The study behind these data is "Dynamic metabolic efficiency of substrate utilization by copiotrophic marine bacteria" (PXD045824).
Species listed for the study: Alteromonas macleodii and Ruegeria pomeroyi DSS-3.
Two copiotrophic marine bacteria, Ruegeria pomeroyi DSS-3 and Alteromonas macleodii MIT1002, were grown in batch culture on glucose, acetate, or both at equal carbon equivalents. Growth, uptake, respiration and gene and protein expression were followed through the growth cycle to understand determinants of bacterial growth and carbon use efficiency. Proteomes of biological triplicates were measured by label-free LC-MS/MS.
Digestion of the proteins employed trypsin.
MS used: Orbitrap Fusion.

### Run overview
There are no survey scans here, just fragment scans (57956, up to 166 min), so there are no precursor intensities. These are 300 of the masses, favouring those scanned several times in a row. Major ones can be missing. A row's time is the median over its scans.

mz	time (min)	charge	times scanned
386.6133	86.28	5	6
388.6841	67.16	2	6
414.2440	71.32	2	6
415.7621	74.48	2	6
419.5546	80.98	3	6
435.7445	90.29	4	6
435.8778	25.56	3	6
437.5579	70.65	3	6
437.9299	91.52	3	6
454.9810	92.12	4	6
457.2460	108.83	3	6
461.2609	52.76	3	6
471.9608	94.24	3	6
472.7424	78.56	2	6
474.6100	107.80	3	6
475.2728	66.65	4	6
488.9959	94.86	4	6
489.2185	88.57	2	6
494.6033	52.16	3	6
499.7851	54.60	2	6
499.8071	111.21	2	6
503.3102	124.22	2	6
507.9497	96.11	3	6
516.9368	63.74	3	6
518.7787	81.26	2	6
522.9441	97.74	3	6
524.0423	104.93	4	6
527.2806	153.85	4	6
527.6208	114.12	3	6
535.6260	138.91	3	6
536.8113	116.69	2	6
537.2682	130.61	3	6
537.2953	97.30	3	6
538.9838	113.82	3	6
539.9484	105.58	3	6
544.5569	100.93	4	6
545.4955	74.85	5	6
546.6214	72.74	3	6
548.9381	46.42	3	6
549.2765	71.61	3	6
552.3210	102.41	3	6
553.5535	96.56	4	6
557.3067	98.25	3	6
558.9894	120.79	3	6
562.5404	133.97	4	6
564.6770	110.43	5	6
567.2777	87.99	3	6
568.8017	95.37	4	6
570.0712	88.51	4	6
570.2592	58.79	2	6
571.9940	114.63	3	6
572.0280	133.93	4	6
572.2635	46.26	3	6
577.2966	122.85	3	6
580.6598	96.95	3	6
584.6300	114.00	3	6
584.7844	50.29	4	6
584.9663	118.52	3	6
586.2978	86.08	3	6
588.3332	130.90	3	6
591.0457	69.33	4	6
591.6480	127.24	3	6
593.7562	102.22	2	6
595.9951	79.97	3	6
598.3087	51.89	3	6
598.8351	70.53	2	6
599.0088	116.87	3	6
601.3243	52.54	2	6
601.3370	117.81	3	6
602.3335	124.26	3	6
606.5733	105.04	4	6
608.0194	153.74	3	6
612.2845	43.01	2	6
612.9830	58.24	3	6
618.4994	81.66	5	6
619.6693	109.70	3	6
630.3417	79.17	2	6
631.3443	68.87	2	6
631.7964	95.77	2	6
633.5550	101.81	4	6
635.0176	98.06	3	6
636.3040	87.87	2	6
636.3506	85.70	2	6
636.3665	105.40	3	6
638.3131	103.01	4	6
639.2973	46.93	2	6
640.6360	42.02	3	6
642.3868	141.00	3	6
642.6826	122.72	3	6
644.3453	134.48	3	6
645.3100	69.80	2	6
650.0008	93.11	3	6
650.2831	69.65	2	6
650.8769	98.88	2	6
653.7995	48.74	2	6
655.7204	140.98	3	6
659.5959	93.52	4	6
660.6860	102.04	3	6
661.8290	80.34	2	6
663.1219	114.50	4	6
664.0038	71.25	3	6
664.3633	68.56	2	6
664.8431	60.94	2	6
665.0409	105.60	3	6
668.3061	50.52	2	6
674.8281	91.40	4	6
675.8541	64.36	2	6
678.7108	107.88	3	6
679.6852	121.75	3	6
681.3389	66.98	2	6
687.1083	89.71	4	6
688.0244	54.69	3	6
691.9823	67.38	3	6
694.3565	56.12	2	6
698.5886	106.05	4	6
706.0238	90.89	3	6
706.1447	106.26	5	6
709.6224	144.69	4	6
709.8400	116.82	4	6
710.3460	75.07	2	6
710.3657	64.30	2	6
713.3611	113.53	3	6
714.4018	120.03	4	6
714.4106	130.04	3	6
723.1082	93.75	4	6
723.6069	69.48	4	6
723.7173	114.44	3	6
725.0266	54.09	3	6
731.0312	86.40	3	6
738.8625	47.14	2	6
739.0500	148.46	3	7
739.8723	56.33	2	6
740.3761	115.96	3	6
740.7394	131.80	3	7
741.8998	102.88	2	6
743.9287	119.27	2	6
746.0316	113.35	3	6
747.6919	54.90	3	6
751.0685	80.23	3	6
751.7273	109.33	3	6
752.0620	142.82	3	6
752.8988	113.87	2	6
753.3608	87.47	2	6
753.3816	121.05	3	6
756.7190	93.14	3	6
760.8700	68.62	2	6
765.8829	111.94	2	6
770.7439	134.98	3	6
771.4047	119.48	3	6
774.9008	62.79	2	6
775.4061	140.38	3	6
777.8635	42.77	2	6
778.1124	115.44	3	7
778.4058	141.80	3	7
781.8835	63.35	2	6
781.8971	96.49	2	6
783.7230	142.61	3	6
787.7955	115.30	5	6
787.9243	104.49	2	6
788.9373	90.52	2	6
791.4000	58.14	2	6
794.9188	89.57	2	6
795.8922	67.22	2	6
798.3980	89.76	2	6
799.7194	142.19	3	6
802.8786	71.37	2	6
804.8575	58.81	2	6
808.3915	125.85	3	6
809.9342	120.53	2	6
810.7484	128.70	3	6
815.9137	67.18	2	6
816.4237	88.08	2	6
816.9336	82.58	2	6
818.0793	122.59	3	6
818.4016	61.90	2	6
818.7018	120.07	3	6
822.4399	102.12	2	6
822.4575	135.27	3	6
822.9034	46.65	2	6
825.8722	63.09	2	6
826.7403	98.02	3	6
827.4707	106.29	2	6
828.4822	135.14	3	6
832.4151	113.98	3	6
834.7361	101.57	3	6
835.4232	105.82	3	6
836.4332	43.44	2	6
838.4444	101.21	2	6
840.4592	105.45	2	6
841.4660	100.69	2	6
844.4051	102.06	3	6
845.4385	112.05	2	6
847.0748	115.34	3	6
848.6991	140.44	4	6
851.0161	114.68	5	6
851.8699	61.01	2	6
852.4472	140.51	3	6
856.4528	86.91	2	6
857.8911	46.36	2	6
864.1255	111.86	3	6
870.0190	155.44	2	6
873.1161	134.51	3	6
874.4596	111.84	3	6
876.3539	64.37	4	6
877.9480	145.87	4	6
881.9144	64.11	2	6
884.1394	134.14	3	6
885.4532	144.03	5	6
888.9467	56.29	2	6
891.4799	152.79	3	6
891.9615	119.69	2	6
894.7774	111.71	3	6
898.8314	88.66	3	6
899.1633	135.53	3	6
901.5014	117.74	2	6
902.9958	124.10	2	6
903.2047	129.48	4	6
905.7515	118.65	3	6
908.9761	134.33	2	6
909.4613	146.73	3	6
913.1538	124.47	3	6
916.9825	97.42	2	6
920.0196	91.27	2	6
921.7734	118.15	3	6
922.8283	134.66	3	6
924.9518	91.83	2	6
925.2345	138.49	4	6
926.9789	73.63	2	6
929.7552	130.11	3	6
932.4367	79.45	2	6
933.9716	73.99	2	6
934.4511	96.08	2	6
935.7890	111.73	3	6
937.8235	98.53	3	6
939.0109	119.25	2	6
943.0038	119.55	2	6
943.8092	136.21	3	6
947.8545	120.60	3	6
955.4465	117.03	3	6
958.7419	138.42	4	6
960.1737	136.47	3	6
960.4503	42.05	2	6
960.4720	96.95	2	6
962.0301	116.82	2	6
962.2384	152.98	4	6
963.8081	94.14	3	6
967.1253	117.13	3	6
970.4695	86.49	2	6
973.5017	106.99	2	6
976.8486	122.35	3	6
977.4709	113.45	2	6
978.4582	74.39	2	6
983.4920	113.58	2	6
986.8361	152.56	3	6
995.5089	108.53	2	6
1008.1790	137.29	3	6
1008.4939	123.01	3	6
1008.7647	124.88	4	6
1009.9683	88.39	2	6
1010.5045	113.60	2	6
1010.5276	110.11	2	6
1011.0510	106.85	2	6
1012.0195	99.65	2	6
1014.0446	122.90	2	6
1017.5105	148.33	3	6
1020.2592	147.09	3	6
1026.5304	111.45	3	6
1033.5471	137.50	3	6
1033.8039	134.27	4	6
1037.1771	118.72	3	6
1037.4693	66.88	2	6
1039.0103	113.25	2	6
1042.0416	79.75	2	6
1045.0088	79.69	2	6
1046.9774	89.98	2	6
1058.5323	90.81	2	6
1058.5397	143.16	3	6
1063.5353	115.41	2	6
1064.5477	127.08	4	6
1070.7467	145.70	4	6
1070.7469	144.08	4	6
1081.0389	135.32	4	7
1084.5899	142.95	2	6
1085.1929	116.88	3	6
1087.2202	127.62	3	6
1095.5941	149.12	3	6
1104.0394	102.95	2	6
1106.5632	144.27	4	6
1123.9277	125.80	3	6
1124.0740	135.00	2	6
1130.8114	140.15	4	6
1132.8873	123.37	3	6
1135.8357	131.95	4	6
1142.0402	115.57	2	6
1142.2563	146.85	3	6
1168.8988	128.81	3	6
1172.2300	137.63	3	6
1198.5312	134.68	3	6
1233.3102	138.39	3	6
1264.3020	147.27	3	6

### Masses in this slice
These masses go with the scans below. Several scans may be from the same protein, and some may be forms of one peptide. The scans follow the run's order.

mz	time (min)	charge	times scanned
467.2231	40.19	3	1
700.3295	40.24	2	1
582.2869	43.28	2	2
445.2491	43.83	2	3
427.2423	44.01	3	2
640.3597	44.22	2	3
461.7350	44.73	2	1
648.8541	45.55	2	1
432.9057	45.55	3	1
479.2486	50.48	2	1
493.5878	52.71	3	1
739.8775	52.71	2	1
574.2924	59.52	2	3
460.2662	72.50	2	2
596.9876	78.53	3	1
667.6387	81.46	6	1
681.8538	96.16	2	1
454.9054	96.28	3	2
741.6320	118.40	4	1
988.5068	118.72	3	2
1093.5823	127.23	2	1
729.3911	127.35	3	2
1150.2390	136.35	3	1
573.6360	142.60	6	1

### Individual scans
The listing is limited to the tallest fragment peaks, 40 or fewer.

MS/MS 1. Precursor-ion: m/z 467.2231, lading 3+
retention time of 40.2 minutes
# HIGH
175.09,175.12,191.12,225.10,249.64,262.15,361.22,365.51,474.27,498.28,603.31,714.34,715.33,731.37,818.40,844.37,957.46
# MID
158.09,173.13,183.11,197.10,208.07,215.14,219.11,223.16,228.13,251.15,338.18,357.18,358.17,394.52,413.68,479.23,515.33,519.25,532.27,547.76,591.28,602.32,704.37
Proposed peptide: AFSHLEGC[Carbamidomethyl]HVSR (prob. 99%)
Protein: Bifunctional protein GlmU (glmU, Q5LPQ1)
Fragment annotation: 158.09 = y1-NH3, 175.12 = y1, 191.12 = a2, 197.10 = int(SH-CO), 219.11 = b2, 223.16 = int(HL-CO), 225.10 = int(SH), 249.64 = y4++, 251.15 = int(HL), 262.15 = y2, 338.18 = int(SHL), 358.17 = y6++, 361.22 = y3, 365.51 = y9+++, 394.52 = y10+++, 413.68 = y7-H2O++, 479.23 = y8++, 498.28 = y4, 547.76 = y9++, 591.28 = y10++, 715.33 = y6, 844.37 = y7, 957.46 = y8

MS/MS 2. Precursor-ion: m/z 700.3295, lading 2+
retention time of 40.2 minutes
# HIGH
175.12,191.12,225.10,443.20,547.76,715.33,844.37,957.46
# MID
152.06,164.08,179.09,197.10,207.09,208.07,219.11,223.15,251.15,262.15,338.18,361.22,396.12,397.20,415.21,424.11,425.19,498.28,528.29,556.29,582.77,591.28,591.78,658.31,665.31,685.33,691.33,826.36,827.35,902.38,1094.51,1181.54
The same neutral mass as scan 1, at another charge and at about the same time. The peaks in common include scan 1's y2, y3, y4, y6, y7, y8, y9++ and y10++.
Proposed peptide: AFSHLEGC[Carbamidomethyl]HVSR (prob. 99%)
Protein: Bifunctional protein GlmU (glmU, Q5LPQ1)
Fragment annotation: 175.12 = y1, 191.12 = a2, 197.10 = int(SH-CO), 207.09 = int(SH-H2O), 219.11 = b2, 223.15 = int(HL-CO), 225.10 = int(SH), 251.15 = int(HL), 262.15 = y2, 338.18 = int(SHL), 361.22 = y3, 415.21 = a4, 425.19 = b4-H2O, 443.20 = b4, 498.28 = y4, 528.29 = a5, 547.76 = y9++, 556.29 = b5, 591.28 = y10++, 591.78 = y10++ 13C, 658.31 = y5, 685.33 = b6, 691.33 = prec-H2O++, 715.33 = y6, 826.36 = y7-H2O, 827.35 = y7-NH3, 844.37 = y7, 902.38 = b8, 957.46 = y8, 1094.51 = y9, 1181.54 = y10

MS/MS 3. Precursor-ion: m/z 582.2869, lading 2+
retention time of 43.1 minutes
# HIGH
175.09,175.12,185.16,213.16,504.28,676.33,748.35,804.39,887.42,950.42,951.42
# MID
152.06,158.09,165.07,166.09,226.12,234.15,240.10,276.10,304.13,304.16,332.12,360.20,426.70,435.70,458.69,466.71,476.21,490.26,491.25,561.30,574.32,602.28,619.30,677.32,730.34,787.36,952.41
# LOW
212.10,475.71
Proposed peptide: LVM[Oxidation]QGDSLER (prob. 99%)
Protein: Bifunctional protein GlmU (glmU, Q5LPQ1)
Fragment annotation: 158.09 = y1-NH3, 175.12 = y1, 185.16 = a2, 213.16 = b2, 276.10 = int(M[Oxidation]Q), 304.16 = y2, 360.20 = b3, 476.21 = y8++, 504.28 = y4, 602.28 = y5-NH3, 619.30 = y5, 676.33 = y6, 787.36 = y7-NH3, 804.39 = y7, 887.42 = y8-CH4SO, 951.42 = y8

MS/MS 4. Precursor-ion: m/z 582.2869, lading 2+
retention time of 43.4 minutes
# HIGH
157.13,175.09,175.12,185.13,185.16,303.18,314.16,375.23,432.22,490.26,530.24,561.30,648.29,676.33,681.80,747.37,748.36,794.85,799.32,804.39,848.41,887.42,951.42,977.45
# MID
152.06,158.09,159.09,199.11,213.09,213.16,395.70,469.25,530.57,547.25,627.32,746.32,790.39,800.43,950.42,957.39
The same precursor as scan 3 and at about the same time. Shared peaks include that scan's b2, y1, y6, y7 and y8.
Proposed peptide: LVM[Oxidation]QGDSLER (prob. 90%)
Protein: Bifunctional protein GlmU (glmU, Q5LPQ1)
Fragment annotation: 158.09 = y1-NH3, 175.12 = y1, 185.16 = a2, 213.16 = b2, 676.33 = y6, 804.39 = y7, 887.42 = y8-CH4SO, 951.42 = y8
Probable second peptide in the scan: ALETVTDEQR (2+), giving 185.13 = b2, 303.18 = y2, 432.22 = y3, 547.25 = y4, 648.29 = y5, 848.41 = y7, 977.45 = y8

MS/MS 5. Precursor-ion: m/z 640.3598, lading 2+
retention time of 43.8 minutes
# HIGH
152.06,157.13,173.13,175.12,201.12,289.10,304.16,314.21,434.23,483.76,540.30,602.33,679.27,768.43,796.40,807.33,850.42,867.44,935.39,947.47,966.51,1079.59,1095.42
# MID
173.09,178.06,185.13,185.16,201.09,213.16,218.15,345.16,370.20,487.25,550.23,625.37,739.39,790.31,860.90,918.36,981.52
Proposed peptide: TVIVAGHGAEAVR (prob. 99%)
Protein: Bifunctional protein GlmU (glmU, Q5LPQ1)
Fragment annotation: 173.09 = int(AE-CO), 173.13 = a2, 175.12 = y1, 185.16 = int(VI-CO), 201.09 = int(AE), 201.12 = b2, 213.16 = int(VI), 314.21 = b3, 370.20 = y7++, 434.23 = y9++, 483.76 = y10++, 540.30 = y11++, 602.33 = y6, 739.39 = y7, 796.40 = y8, 850.42 = y9-NH3, 867.44 = y9, 966.51 = y10, 1079.59 = y11
Probable second peptide in the scan: ALC[Carbamidomethyl]QQEMDER (2+), giving 185.13 = b2, 304.16 = y2, 345.16 = b3, 550.23 = y4, 679.27 = y5, 807.33 = y6, 935.39 = y7, 1095.42 = y8

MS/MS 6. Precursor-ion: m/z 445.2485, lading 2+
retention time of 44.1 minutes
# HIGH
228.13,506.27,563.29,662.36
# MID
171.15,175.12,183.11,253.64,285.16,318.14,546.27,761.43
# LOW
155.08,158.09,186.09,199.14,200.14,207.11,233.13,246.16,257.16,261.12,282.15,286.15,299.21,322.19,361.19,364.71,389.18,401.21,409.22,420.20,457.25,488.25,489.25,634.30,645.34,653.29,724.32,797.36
Proposed peptide: GAVVGPYAR (prob. 99%)
Protein: Bifunctional protein GlmU (glmU, Q5LPQ1)
Fragment annotation: 155.08 = int(GP), 158.09 = y1-NH3, 171.15 = int(VV-CO), 175.12 = y1, 199.14 = int(VV), 200.14 = a3, 228.13 = b3, 233.13 = int(PY-CO), 246.16 = y2, 253.64 = y4++, 261.12 = int(PY), 282.15 = y5++, 318.14 = int(GPY), 409.22 = y3, 489.25 = y4-NH3, 506.27 = y4, 546.27 = y5-NH3, 563.29 = y5, 645.34 = y6-NH3, 662.36 = y6, 761.43 = y7

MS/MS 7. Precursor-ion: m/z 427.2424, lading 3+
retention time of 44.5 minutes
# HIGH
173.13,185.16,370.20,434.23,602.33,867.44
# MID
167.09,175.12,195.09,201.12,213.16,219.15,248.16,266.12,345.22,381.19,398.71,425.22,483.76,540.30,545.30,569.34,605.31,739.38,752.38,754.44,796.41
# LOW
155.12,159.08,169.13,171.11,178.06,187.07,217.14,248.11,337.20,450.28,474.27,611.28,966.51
Same neutral mass as scan 5, at another charge. The peaks in common include scan 5's y7, y7++, y8, y9, y9++, y10, y10++ and y11++.
Proposed peptide: TVIVAGHGAEAVR (prob. 99%)
Protein: Bifunctional protein GlmU (glmU, Q5LPQ1)
Fragment annotation: 167.09 = int(GH-CO), 171.11 = int(VA), 173.13 = a2, 175.12 = y1, 185.16 = int(VI-CO), 195.09 = int(GH), 201.12 = b2, 213.16 = int(VI), 266.12 = int(AGH), 345.22 = y3, 370.20 = y7++, 398.71 = y8++, 425.22 = y9-H2O++, 434.23 = y9++, 474.27 = y4, 483.76 = y10++, 540.30 = y11++, 545.30 = y5, 602.33 = y6, 739.38 = y7, 796.41 = y8, 867.44 = y9, 966.51 = y10

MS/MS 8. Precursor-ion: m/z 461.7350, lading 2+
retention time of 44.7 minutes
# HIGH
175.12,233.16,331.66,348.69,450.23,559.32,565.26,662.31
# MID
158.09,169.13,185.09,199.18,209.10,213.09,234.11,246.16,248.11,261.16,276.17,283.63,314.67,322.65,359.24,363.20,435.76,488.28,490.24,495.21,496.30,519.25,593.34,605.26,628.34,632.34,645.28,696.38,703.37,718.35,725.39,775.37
Proposed peptide: FLPDSTSR (prob. 99%)
Protein: Phosphodiester glycosidase domain-containing protein (SPO3836, Q5LLT5)
Fragment annotation: 158.09 = y1-NH3, 175.12 = y1, 185.09 = int(PD-CO), 213.09 = int(PD), 233.16 = a2, 261.16 = b2, 322.65 = y6-H2O++, 331.66 = y6++, 363.20 = y3, 450.23 = y4, 565.26 = y5, 645.28 = y6-NH3, 662.31 = y6

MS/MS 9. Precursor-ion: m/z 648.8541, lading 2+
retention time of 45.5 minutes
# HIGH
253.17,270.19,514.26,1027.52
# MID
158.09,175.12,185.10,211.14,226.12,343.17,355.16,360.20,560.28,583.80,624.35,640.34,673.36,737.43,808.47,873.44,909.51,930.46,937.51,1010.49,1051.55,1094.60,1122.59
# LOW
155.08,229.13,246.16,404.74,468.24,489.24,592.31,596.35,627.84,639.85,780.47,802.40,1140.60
Proposed peptide: LRPGAELAENAR (prob. 99%)
Protein: Bifunctional protein GlmU (glmU, Q5LPQ1)
Fragment annotation: 155.08 = int(PG), 158.09 = y1-NH3, 175.12 = y1, 226.12 = int(PGA), 229.13 = y2-NH3, 246.16 = y2, 253.17 = b2-NH3, 270.19 = b2, 343.17 = y3-NH3, 355.16 = int(PGAE), 360.20 = y3, 404.74 = b8++, 468.24 = int(PGAEL), 489.24 = y4, 514.26 = y10++, 560.28 = y5, 583.80 = y11-NH3++, 592.31 = y11++, 596.35 = a6, 624.35 = b6, 639.85 = prec-H2O++, 640.34 = prec-NH3++, 673.36 = y6, 737.43 = b7, 780.47 = a8, 802.40 = y7, 808.47 = b8, 873.44 = y8, 909.51 = a9, 930.46 = y9, 937.51 = b9, 1010.49 = y10-NH3, 1027.52 = y10, 1051.55 = b10, 1094.60 = a11, 1122.59 = b11

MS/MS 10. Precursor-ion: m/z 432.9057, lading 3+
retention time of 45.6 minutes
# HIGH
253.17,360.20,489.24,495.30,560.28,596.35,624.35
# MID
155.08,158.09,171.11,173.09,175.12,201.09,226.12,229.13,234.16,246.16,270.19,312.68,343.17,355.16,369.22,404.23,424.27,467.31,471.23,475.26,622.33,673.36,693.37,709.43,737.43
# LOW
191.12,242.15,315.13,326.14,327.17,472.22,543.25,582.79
Same neutral mass as scan 9, in a different charge state and at about the same time. Shared peaks include that scan's b6, b7, y1, y2, y3, y4, y5 and y6.
Proposed peptide: LRPGAELAENAR (prob. 99%)
Protein: Bifunctional protein GlmU (glmU, Q5LPQ1)
Fragment annotation: 155.08 = int(PG), 158.09 = y1-NH3, 173.09 = int(AE-CO), 175.12 = y1, 201.09 = int(AE), 226.12 = int(PGA), 229.13 = y2-NH3, 246.16 = y2, 253.17 = b2-NH3, 270.19 = b2, 312.68 = b6++, 315.13 = int(AEN), 343.17 = y3-NH3, 355.16 = int(PGAE), 360.20 = y3, 369.22 = b7++, 424.27 = b4, 467.31 = a5, 471.23 = y4-H2O, 472.22 = y4-NH3, 489.24 = y4, 495.30 = b5, 543.25 = y5-NH3, 560.28 = y5, 596.35 = a6, 624.35 = b6, 673.36 = y6, 709.43 = a7, 737.43 = b7

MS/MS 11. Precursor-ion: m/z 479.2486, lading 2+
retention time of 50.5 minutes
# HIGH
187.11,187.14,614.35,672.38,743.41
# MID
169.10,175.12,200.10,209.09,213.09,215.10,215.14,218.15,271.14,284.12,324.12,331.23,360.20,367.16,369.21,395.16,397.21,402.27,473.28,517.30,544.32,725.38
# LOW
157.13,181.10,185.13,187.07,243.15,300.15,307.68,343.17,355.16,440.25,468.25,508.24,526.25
Proposed peptide: DVEPDALAK (prob. 99%)
Protein: Bifunctional protein GlmU (glmU, Q5LPQ1)
Fragment annotation: 187.11 = a2, 215.10 = b2, 218.15 = y2, 284.12 = int(PDA), 300.15 = int(DAL), 307.68 = y6++, 331.23 = y3, 397.21 = int(PDAL), 402.27 = y4, 468.25 = int(PDALA), 517.30 = y5, 614.35 = y6, 725.38 = y7-H2O
Probable second peptide in the scan: TLAGAAIGGAR (2+), giving 175.12 = y1, 215.14 = b2, 360.20 = y4, 473.28 = y5, 544.32 = y6, 672.38 = y8, 743.41 = y9

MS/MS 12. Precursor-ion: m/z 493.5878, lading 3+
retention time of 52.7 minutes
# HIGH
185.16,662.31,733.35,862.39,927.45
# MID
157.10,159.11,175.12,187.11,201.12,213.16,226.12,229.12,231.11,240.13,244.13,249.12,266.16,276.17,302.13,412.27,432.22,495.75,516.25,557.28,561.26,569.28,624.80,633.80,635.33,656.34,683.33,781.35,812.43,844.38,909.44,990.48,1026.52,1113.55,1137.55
Proposed peptide: IVEFKEATEQER (prob. 99%)
Protein: Bifunctional protein GlmU (glmU, Q5LPQ1)
Fragment annotation: 175.12 = y1, 185.16 = a2, 201.12 = int(VE-CO), 213.16 = b2, 229.12 = int(VE), 276.17 = int(FK), 302.13 = int(EAT), 432.22 = y3, 495.75 = y8++, 561.26 = y4, 569.28 = y9++, 624.80 = y10-H2O++, 633.80 = y10++, 662.31 = y5, 683.33 = y11++, 733.35 = y6, 844.38 = y7-H2O, 862.39 = y7, 990.48 = y8, 1137.55 = y9

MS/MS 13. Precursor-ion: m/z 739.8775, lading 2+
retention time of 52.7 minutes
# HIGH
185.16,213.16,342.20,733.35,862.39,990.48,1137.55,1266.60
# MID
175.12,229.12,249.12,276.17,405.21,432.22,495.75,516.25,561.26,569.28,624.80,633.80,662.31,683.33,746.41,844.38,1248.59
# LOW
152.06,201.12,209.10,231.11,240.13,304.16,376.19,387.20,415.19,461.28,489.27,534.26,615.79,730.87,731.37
Same neutral mass as scan 12, in a different charge state and at about the same time. The peaks in common include that scan's y6, y7, y8, y8++, y9, y9++, y10++ and y11++.
Proposed peptide: IVEFKEATEQER (prob. 99%)
Protein: Bifunctional protein GlmU (glmU, Q5LPQ1)
Fragment annotation: 175.12 = y1, 185.16 = a2, 201.12 = int(VE-CO), 213.16 = b2, 229.12 = int(VE), 276.17 = int(FK), 304.16 = y2, 342.20 = b3, 376.19 = int(VEF), 387.20 = int(EFK-H2O), 405.21 = int(EFK), 415.19 = y3-NH3, 432.22 = y3, 461.28 = a4, 489.27 = b4, 495.75 = y8++, 534.26 = int(EFKE), 561.26 = y4, 569.28 = y9++, 624.80 = y10-H2O++, 633.80 = y10++, 662.31 = y5, 683.33 = y11++, 730.87 = prec-H2O++, 731.37 = prec-NH3++, 733.35 = y6, 746.41 = b6, 844.38 = y7-H2O, 862.39 = y7, 990.48 = y8, 1137.55 = y9, 1248.59 = y10-H2O, 1266.60 = y10

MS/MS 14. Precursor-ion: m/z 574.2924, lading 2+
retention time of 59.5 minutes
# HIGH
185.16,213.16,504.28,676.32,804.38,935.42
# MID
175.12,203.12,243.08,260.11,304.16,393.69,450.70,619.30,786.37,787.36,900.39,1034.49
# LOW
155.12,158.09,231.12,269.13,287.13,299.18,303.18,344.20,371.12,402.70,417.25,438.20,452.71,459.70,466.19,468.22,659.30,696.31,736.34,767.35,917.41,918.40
Compared with scan 3, the neutral mass is about 15.99 Da lighter. The peaks in common include that scan's b2, y1, y2, y4, y5, y6 and y7. Moved by the same mass, divided by the ion's charge: scan 3's b3 to 344.20, y8 to 935.42, y8++ to 468.22.
Proposed peptide: LVMQGDSLER (prob. 99%)
Protein: Bifunctional protein GlmU (glmU, Q5LPQ1)
Fragment annotation: 158.09 = y1-NH3, 175.12 = y1, 185.16 = a2, 203.12 = int(VM-CO), 213.16 = b2, 231.12 = int(VM), 260.11 = int(MQ), 287.13 = y2-NH3, 304.16 = y2, 344.20 = b3, 393.69 = y7-H2O++, 402.70 = y7++, 417.25 = y3, 459.70 = y8-NH3++, 468.22 = y8++, 504.28 = y4, 619.30 = y5, 659.30 = y6-NH3, 676.32 = y6, 786.37 = y7-H2O, 787.36 = y7-NH3, 804.38 = y7, 917.41 = y8-H2O, 918.40 = y8-NH3, 935.42 = y8, 1034.49 = y9

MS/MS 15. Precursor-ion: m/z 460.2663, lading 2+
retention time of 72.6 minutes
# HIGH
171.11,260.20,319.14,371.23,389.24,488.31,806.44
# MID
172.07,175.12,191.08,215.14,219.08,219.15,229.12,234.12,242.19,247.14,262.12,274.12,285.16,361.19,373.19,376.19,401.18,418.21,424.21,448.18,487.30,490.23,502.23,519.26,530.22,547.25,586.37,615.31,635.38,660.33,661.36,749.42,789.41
Proposed peptide: IGNFVEIK (prob. 99%)
Protein: Bifunctional protein GlmU (glmU, Q5LPQ1)
Fragment annotation: 171.11 = b2, 172.07 = int(GN), 219.15 = int(FV-CO), 229.12 = int(VE), 234.12 = int(NF-CO), 242.19 = y2-H2O, 247.14 = int(FV), 260.20 = y2, 262.12 = int(NF), 285.16 = b3, 319.14 = int(GNF), 361.19 = int(NFV), 371.23 = y3-H2O, 376.19 = int(FVE), 389.24 = y3, 418.21 = int(GNFV), 488.31 = y4, 490.23 = int(NFVE), 635.38 = y5, 660.33 = b6, 749.42 = y6, 789.41 = y7-NH3, 806.44 = y7

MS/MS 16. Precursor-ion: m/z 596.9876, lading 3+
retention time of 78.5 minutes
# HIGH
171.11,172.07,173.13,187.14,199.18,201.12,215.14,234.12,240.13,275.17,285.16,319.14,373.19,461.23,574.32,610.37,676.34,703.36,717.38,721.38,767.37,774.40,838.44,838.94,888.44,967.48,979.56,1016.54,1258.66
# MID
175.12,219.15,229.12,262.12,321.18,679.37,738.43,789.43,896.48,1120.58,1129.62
Against scan 15, the neutral mass is about 869.42 Da heavier. Recurring here: scan 15's b2 and b3. Moved by the same mass: that scan's y2 to 1129.62 (y11 here), y3 to 1258.66 (y12 here).
Proposed peptide: IGNFVEIKNAEIGEGAK (prob. 99%)
Protein: Bifunctional protein GlmU (glmU, Q5LPQ1)
Fragment annotation: 171.11 = b2, 201.12 = y2-NH3, 275.17 = y3, 285.16 = b3, 319.14 = int(GNF), 461.23 = y5, 574.32 = y6, 679.37 = y13++, 703.36 = y7, 774.40 = y8, 838.44 = y16++, 838.94 = y16++ 13C, 888.44 = y9, 1016.54 = y10, 1129.62 = y11, 1258.66 = y12

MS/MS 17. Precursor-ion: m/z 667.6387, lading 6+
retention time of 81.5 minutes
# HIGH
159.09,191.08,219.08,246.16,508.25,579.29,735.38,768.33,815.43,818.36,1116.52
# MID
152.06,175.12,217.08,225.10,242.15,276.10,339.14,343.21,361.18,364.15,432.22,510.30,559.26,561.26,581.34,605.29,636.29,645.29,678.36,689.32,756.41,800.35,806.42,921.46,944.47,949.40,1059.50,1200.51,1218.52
Proposed peptide: unknown

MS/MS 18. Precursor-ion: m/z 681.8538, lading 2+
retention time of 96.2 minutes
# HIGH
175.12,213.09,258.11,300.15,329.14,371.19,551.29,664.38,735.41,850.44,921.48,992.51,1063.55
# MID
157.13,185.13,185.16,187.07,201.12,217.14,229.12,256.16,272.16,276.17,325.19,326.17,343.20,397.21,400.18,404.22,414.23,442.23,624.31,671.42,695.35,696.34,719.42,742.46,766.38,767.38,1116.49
Proposed peptide: ADLAAADAIFQTR (prob. 99%)
Protein: Bifunctional protein GlmU (glmU, Q5LPQ1)
Fragment annotation: 157.13 = int(LA-CO), 175.12 = y1, 185.13 = int(LA), 187.07 = b2, 201.12 = int(DL-CO), 229.12 = int(DL), 256.16 = int(LAA), 258.11 = int(AAD), 272.16 = a3, 276.17 = y2, 300.15 = b3, 329.14 = int(AAAD), 343.20 = a4, 371.19 = b4, 404.22 = y3, 414.23 = a5, 442.23 = b5, 551.29 = y4, 664.38 = y5, 735.41 = y6, 850.44 = y7, 921.48 = y8, 992.51 = y9, 1063.55 = y10

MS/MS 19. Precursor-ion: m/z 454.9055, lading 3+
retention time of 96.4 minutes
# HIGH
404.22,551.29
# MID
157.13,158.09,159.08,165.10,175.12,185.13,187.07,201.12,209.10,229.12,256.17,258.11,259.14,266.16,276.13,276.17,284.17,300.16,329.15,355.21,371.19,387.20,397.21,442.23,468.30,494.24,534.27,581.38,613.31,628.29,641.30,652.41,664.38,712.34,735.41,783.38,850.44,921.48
The same neutral mass as scan 18, in a different charge state and at about the same time. The peaks in common include scan 18's y1, y2, y3, y4, y5, y6, y7 and y8.
Proposed peptide: ADLAAADAIFQTR (prob. 99%)
Protein: Bifunctional protein GlmU (glmU, Q5LPQ1)
Fragment annotation: 157.13 = int(LA-CO), 158.09 = y1-NH3, 159.08 = a2, 175.12 = y1, 185.13 = int(LA), 187.07 = b2, 201.12 = int(DL-CO), 229.12 = int(DL), 256.17 = int(LAA), 258.11 = int(AAD), 259.14 = y2-NH3, 276.13 = int(FQ), 276.17 = y2, 300.16 = b3, 329.15 = int(AAAD), 371.19 = b4, 387.20 = y3-NH3, 404.22 = y3, 442.23 = b5, 534.27 = y4-NH3, 551.29 = y4, 628.29 = b7, 664.38 = y5, 735.41 = y6, 850.44 = y7, 921.48 = y8
Probable second peptide in the scan: HGLEGFAALLAHK (3+), giving 284.17 = y2, 355.21 = y3, 494.24 = b5, 581.38 = y5, 641.30 = b6, 652.41 = y6, 712.34 = b7, 783.38 = b8

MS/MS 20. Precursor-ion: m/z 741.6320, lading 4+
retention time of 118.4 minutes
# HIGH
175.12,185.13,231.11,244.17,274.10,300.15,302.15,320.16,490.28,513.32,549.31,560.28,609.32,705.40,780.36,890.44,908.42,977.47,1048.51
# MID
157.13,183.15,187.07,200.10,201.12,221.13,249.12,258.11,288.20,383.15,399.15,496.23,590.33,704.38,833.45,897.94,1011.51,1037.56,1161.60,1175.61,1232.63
Proposed peptide: LFLNDVEGAPLGQFSTVDQTLQTEGKR (prob. 60%); alternatively something unlisted (prob. 40%)
Protein: Phosphodiester glycosidase domain-containing protein (SPO3836, Q5LLT5), if the peptide is right
Fragment annotation: 175.12 = y1, 590.33 = y5, 897.94 = y16++, 1175.61 = y10
Probable second peptide in the scan: NHMIIMPDADMDQAADALVGAGYGAAGER (4+), giving 383.15 = b3, 496.23 = b4, 560.28 = y6, 609.32 = b5, 780.36 = y8, 908.42 = y10

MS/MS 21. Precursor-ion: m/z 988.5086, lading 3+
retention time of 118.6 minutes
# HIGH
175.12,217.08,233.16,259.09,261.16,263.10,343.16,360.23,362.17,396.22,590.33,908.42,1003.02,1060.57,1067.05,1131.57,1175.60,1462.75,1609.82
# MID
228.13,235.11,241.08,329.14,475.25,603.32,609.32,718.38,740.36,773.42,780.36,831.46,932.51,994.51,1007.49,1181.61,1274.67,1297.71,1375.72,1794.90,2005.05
Proposed peptide: LFLNDVEGAPLGQFSTVDQTLQTEGKR (prob. 99%)
Protein: Phosphodiester glycosidase domain-containing protein (SPO3836, Q5LLT5)
Fragment annotation: 175.12 = y1, 228.13 = int(LN), 233.16 = a2, 235.11 = int(FS), 261.16 = b2, 329.14 = int(NDV), 343.16 = int(LND), 360.23 = y3, 396.22 = int(PLGQ), 590.33 = y5, 603.32 = b5, 718.38 = y6, 831.46 = y7, 932.51 = y8, 994.51 = y18-NH3++, 1003.02 = y18++, 1060.57 = y9, 1067.05 = y20++, 1131.57 = y21++, 1175.60 = y10, 1274.67 = y11, 1375.72 = y12, 1462.75 = y13, 1609.82 = y14, 1794.90 = y16
Probable second peptide in the scan: NHMIIMPDADMDQAADALVGAGYGAAGER (3+), giving 609.32 = b5, 740.36 = b6, 780.36 = y8, 908.42 = y10, 1007.49 = y11

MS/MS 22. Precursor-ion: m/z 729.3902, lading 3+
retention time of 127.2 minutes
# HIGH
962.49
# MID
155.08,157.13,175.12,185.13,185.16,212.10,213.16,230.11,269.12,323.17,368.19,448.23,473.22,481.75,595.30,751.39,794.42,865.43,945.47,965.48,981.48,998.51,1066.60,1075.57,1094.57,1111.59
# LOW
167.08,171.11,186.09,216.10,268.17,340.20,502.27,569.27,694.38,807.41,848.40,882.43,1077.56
Proposed peptide: VIANAGPGNFGLLPNGVFC[Carbamidomethyl]LR (prob. 99%)
Protein: Phosphodiester glycosidase domain-containing protein (SPO3836, Q5LLT5)
Fragment annotation: 155.08 = int(GP), 157.13 = int(IA-CO), 171.11 = int(GL), 175.12 = y1, 185.13 = int(IA), 185.16 = a2, 186.09 = int(AN), 212.10 = int(PN), 213.16 = b2, 269.12 = int(PGN), 368.19 = int(PNGV), 448.23 = y3, 481.75 = y8++, 595.30 = y4, 694.38 = y5, 751.39 = y6, 794.42 = b9, 848.40 = y7-NH3, 865.43 = y7, 945.47 = y8-NH3, 962.49 = y8, 981.48 = b11-NH3, 998.51 = b11, 1075.57 = y9, 1094.57 = b12-NH3, 1111.59 = b12

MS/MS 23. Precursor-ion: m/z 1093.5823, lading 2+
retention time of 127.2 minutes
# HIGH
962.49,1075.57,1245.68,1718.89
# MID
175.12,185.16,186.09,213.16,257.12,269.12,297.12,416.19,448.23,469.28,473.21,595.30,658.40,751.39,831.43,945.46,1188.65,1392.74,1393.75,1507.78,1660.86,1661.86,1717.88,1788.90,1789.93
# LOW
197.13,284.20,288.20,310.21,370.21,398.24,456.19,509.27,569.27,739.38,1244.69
Same neutral mass as scan 22, at another charge and at about the same time. The peaks in common include scan 22's b2, y1, y3, y4, y6, y8 and y9.
Proposed peptide: VIANAGPGNFGLLPNGVFC[Carbamidomethyl]LR (prob. 99%)
Protein: Phosphodiester glycosidase domain-containing protein (SPO3836, Q5LLT5)
Fragment annotation: 175.12 = y1, 185.16 = a2, 186.09 = int(AN), 213.16 = b2, 257.12 = int(ANA), 269.12 = int(PGN), 284.20 = b3, 288.20 = y2, 370.21 = int(IANA), 398.24 = b4, 416.19 = int(PGNF), 448.23 = y3, 469.28 = b5, 473.21 = int(PGNFG), 509.27 = b6-NH3, 595.30 = y4, 751.39 = y6, 945.46 = y8-NH3, 962.49 = y8, 1075.57 = y9, 1188.65 = y10, 1245.68 = y11, 1392.74 = y12, 1393.75 = y12 13C, 1660.86 = y15, 1661.86 = y15 13C, 1717.88 = y16, 1718.89 = y16 13C

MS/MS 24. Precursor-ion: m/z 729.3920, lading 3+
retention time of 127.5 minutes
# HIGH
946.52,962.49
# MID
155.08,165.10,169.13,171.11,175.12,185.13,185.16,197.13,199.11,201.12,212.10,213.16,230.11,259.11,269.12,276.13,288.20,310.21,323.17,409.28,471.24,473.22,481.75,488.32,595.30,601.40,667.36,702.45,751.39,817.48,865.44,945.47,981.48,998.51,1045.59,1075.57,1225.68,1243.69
The same neutral mass as scan 23, at another charge and at about the same time. The peaks in common include that scan's b2, y1, y2, y4, y6, y8 and y9.
Proposed peptide: VIANAGPGNFGLLPNGVFC[Carbamidomethyl]LR (prob. 90%)
Protein: Phosphodiester glycosidase domain-containing protein (SPO3836, Q5LLT5)
Fragment annotation: 155.08 = int(GP), 171.11 = int(GL), 175.12 = y1, 185.13 = int(IA), 185.16 = a2, 212.10 = int(PN), 213.16 = b2, 269.12 = int(PGN), 288.20 = y2, 473.22 = int(PGNFG), 481.75 = y8++, 595.30 = y4, 751.39 = y6, 865.44 = y7, 945.47 = y8-NH3, 962.49 = y8, 981.48 = b11-NH3, 998.51 = b11, 1075.57 = y9

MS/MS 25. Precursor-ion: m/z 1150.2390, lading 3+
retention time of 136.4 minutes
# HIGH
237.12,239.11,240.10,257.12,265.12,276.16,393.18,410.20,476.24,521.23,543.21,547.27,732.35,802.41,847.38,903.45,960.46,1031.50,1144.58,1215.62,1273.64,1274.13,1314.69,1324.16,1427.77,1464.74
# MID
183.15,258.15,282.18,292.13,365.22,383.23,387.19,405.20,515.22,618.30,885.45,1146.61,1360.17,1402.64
Proposed peptide: unknown

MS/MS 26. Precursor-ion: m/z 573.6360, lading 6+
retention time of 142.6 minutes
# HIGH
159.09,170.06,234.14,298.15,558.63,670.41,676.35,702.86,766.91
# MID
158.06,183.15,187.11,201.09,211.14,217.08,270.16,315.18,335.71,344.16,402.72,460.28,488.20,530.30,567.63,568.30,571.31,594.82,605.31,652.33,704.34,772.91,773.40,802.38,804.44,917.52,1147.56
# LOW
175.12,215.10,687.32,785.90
Proposed peptide: not identified

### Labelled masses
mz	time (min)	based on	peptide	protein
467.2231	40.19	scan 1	AFSHLEGC[Carbamidomethyl]HVSR	glmU
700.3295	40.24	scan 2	AFSHLEGC[Carbamidomethyl]HVSR	glmU
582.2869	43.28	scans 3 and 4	LVM[Oxidation]QGDSLER	glmU
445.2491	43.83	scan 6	GAVVGPYAR	glmU
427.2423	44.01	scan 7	TVIVAGHGAEAVR	glmU
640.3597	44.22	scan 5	TVIVAGHGAEAVR	glmU
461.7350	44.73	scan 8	FLPDSTSR	Phosphodiester glycosidase domain-containing protein (Q5LLT5)
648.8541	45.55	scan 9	LRPGAELAENAR	glmU
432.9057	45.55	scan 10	LRPGAELAENAR	glmU
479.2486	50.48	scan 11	DVEPDALAK	glmU
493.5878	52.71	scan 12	IVEFKEATEQER	glmU
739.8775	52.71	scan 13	IVEFKEATEQER	glmU
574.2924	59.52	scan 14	LVMQGDSLER	glmU
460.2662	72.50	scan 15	IGNFVEIK	glmU
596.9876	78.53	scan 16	IGNFVEIKNAEIGEGAK	glmU
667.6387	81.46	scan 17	unlabelled	-
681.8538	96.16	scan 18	ADLAAADAIFQTR	glmU
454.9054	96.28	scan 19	ADLAAADAIFQTR	glmU
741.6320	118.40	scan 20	LFLNDVEGAPLGQFSTVDQTLQTEGKR (uncertain)	Phosphodiester glycosidase domain-containing protein (Q5LLT5), if the peptide is right
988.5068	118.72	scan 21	LFLNDVEGAPLGQFSTVDQTLQTEGKR	Phosphodiester glycosidase domain-containing protein (Q5LLT5)
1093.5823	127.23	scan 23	VIANAGPGNFGLLPNGVFC[Carbamidomethyl]LR	Phosphodiester glycosidase domain-containing protein (Q5LLT5)
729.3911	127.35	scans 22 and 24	VIANAGPGNFGLLPNGVFC[Carbamidomethyl]LR	Phosphodiester glycosidase domain-containing protein (Q5LLT5)
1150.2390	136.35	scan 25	unlabelled	-
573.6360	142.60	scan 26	unlabelled	-

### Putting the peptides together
- Scans 1, 2, 3, 4, 5, 6, 7, 9, 10, 11, 12, 13, 14, 15, 16, 18 and 19: 10 peptides of Bifunctional protein GlmU (glmU, Q5LPQ1). These scans cover residues 48-60, 142-163, 229-241, 293-342 and 412-420 of its 450 residues.
- Scans 8, 21, 22, 23 and 24: 3 peptides of Phosphodiester glycosidase domain-containing protein (SPO3836, Q5LLT5). These scans cover residues 46-72, 102-122 and 161-168 of its 245 residues. Scan 20 may belong here too.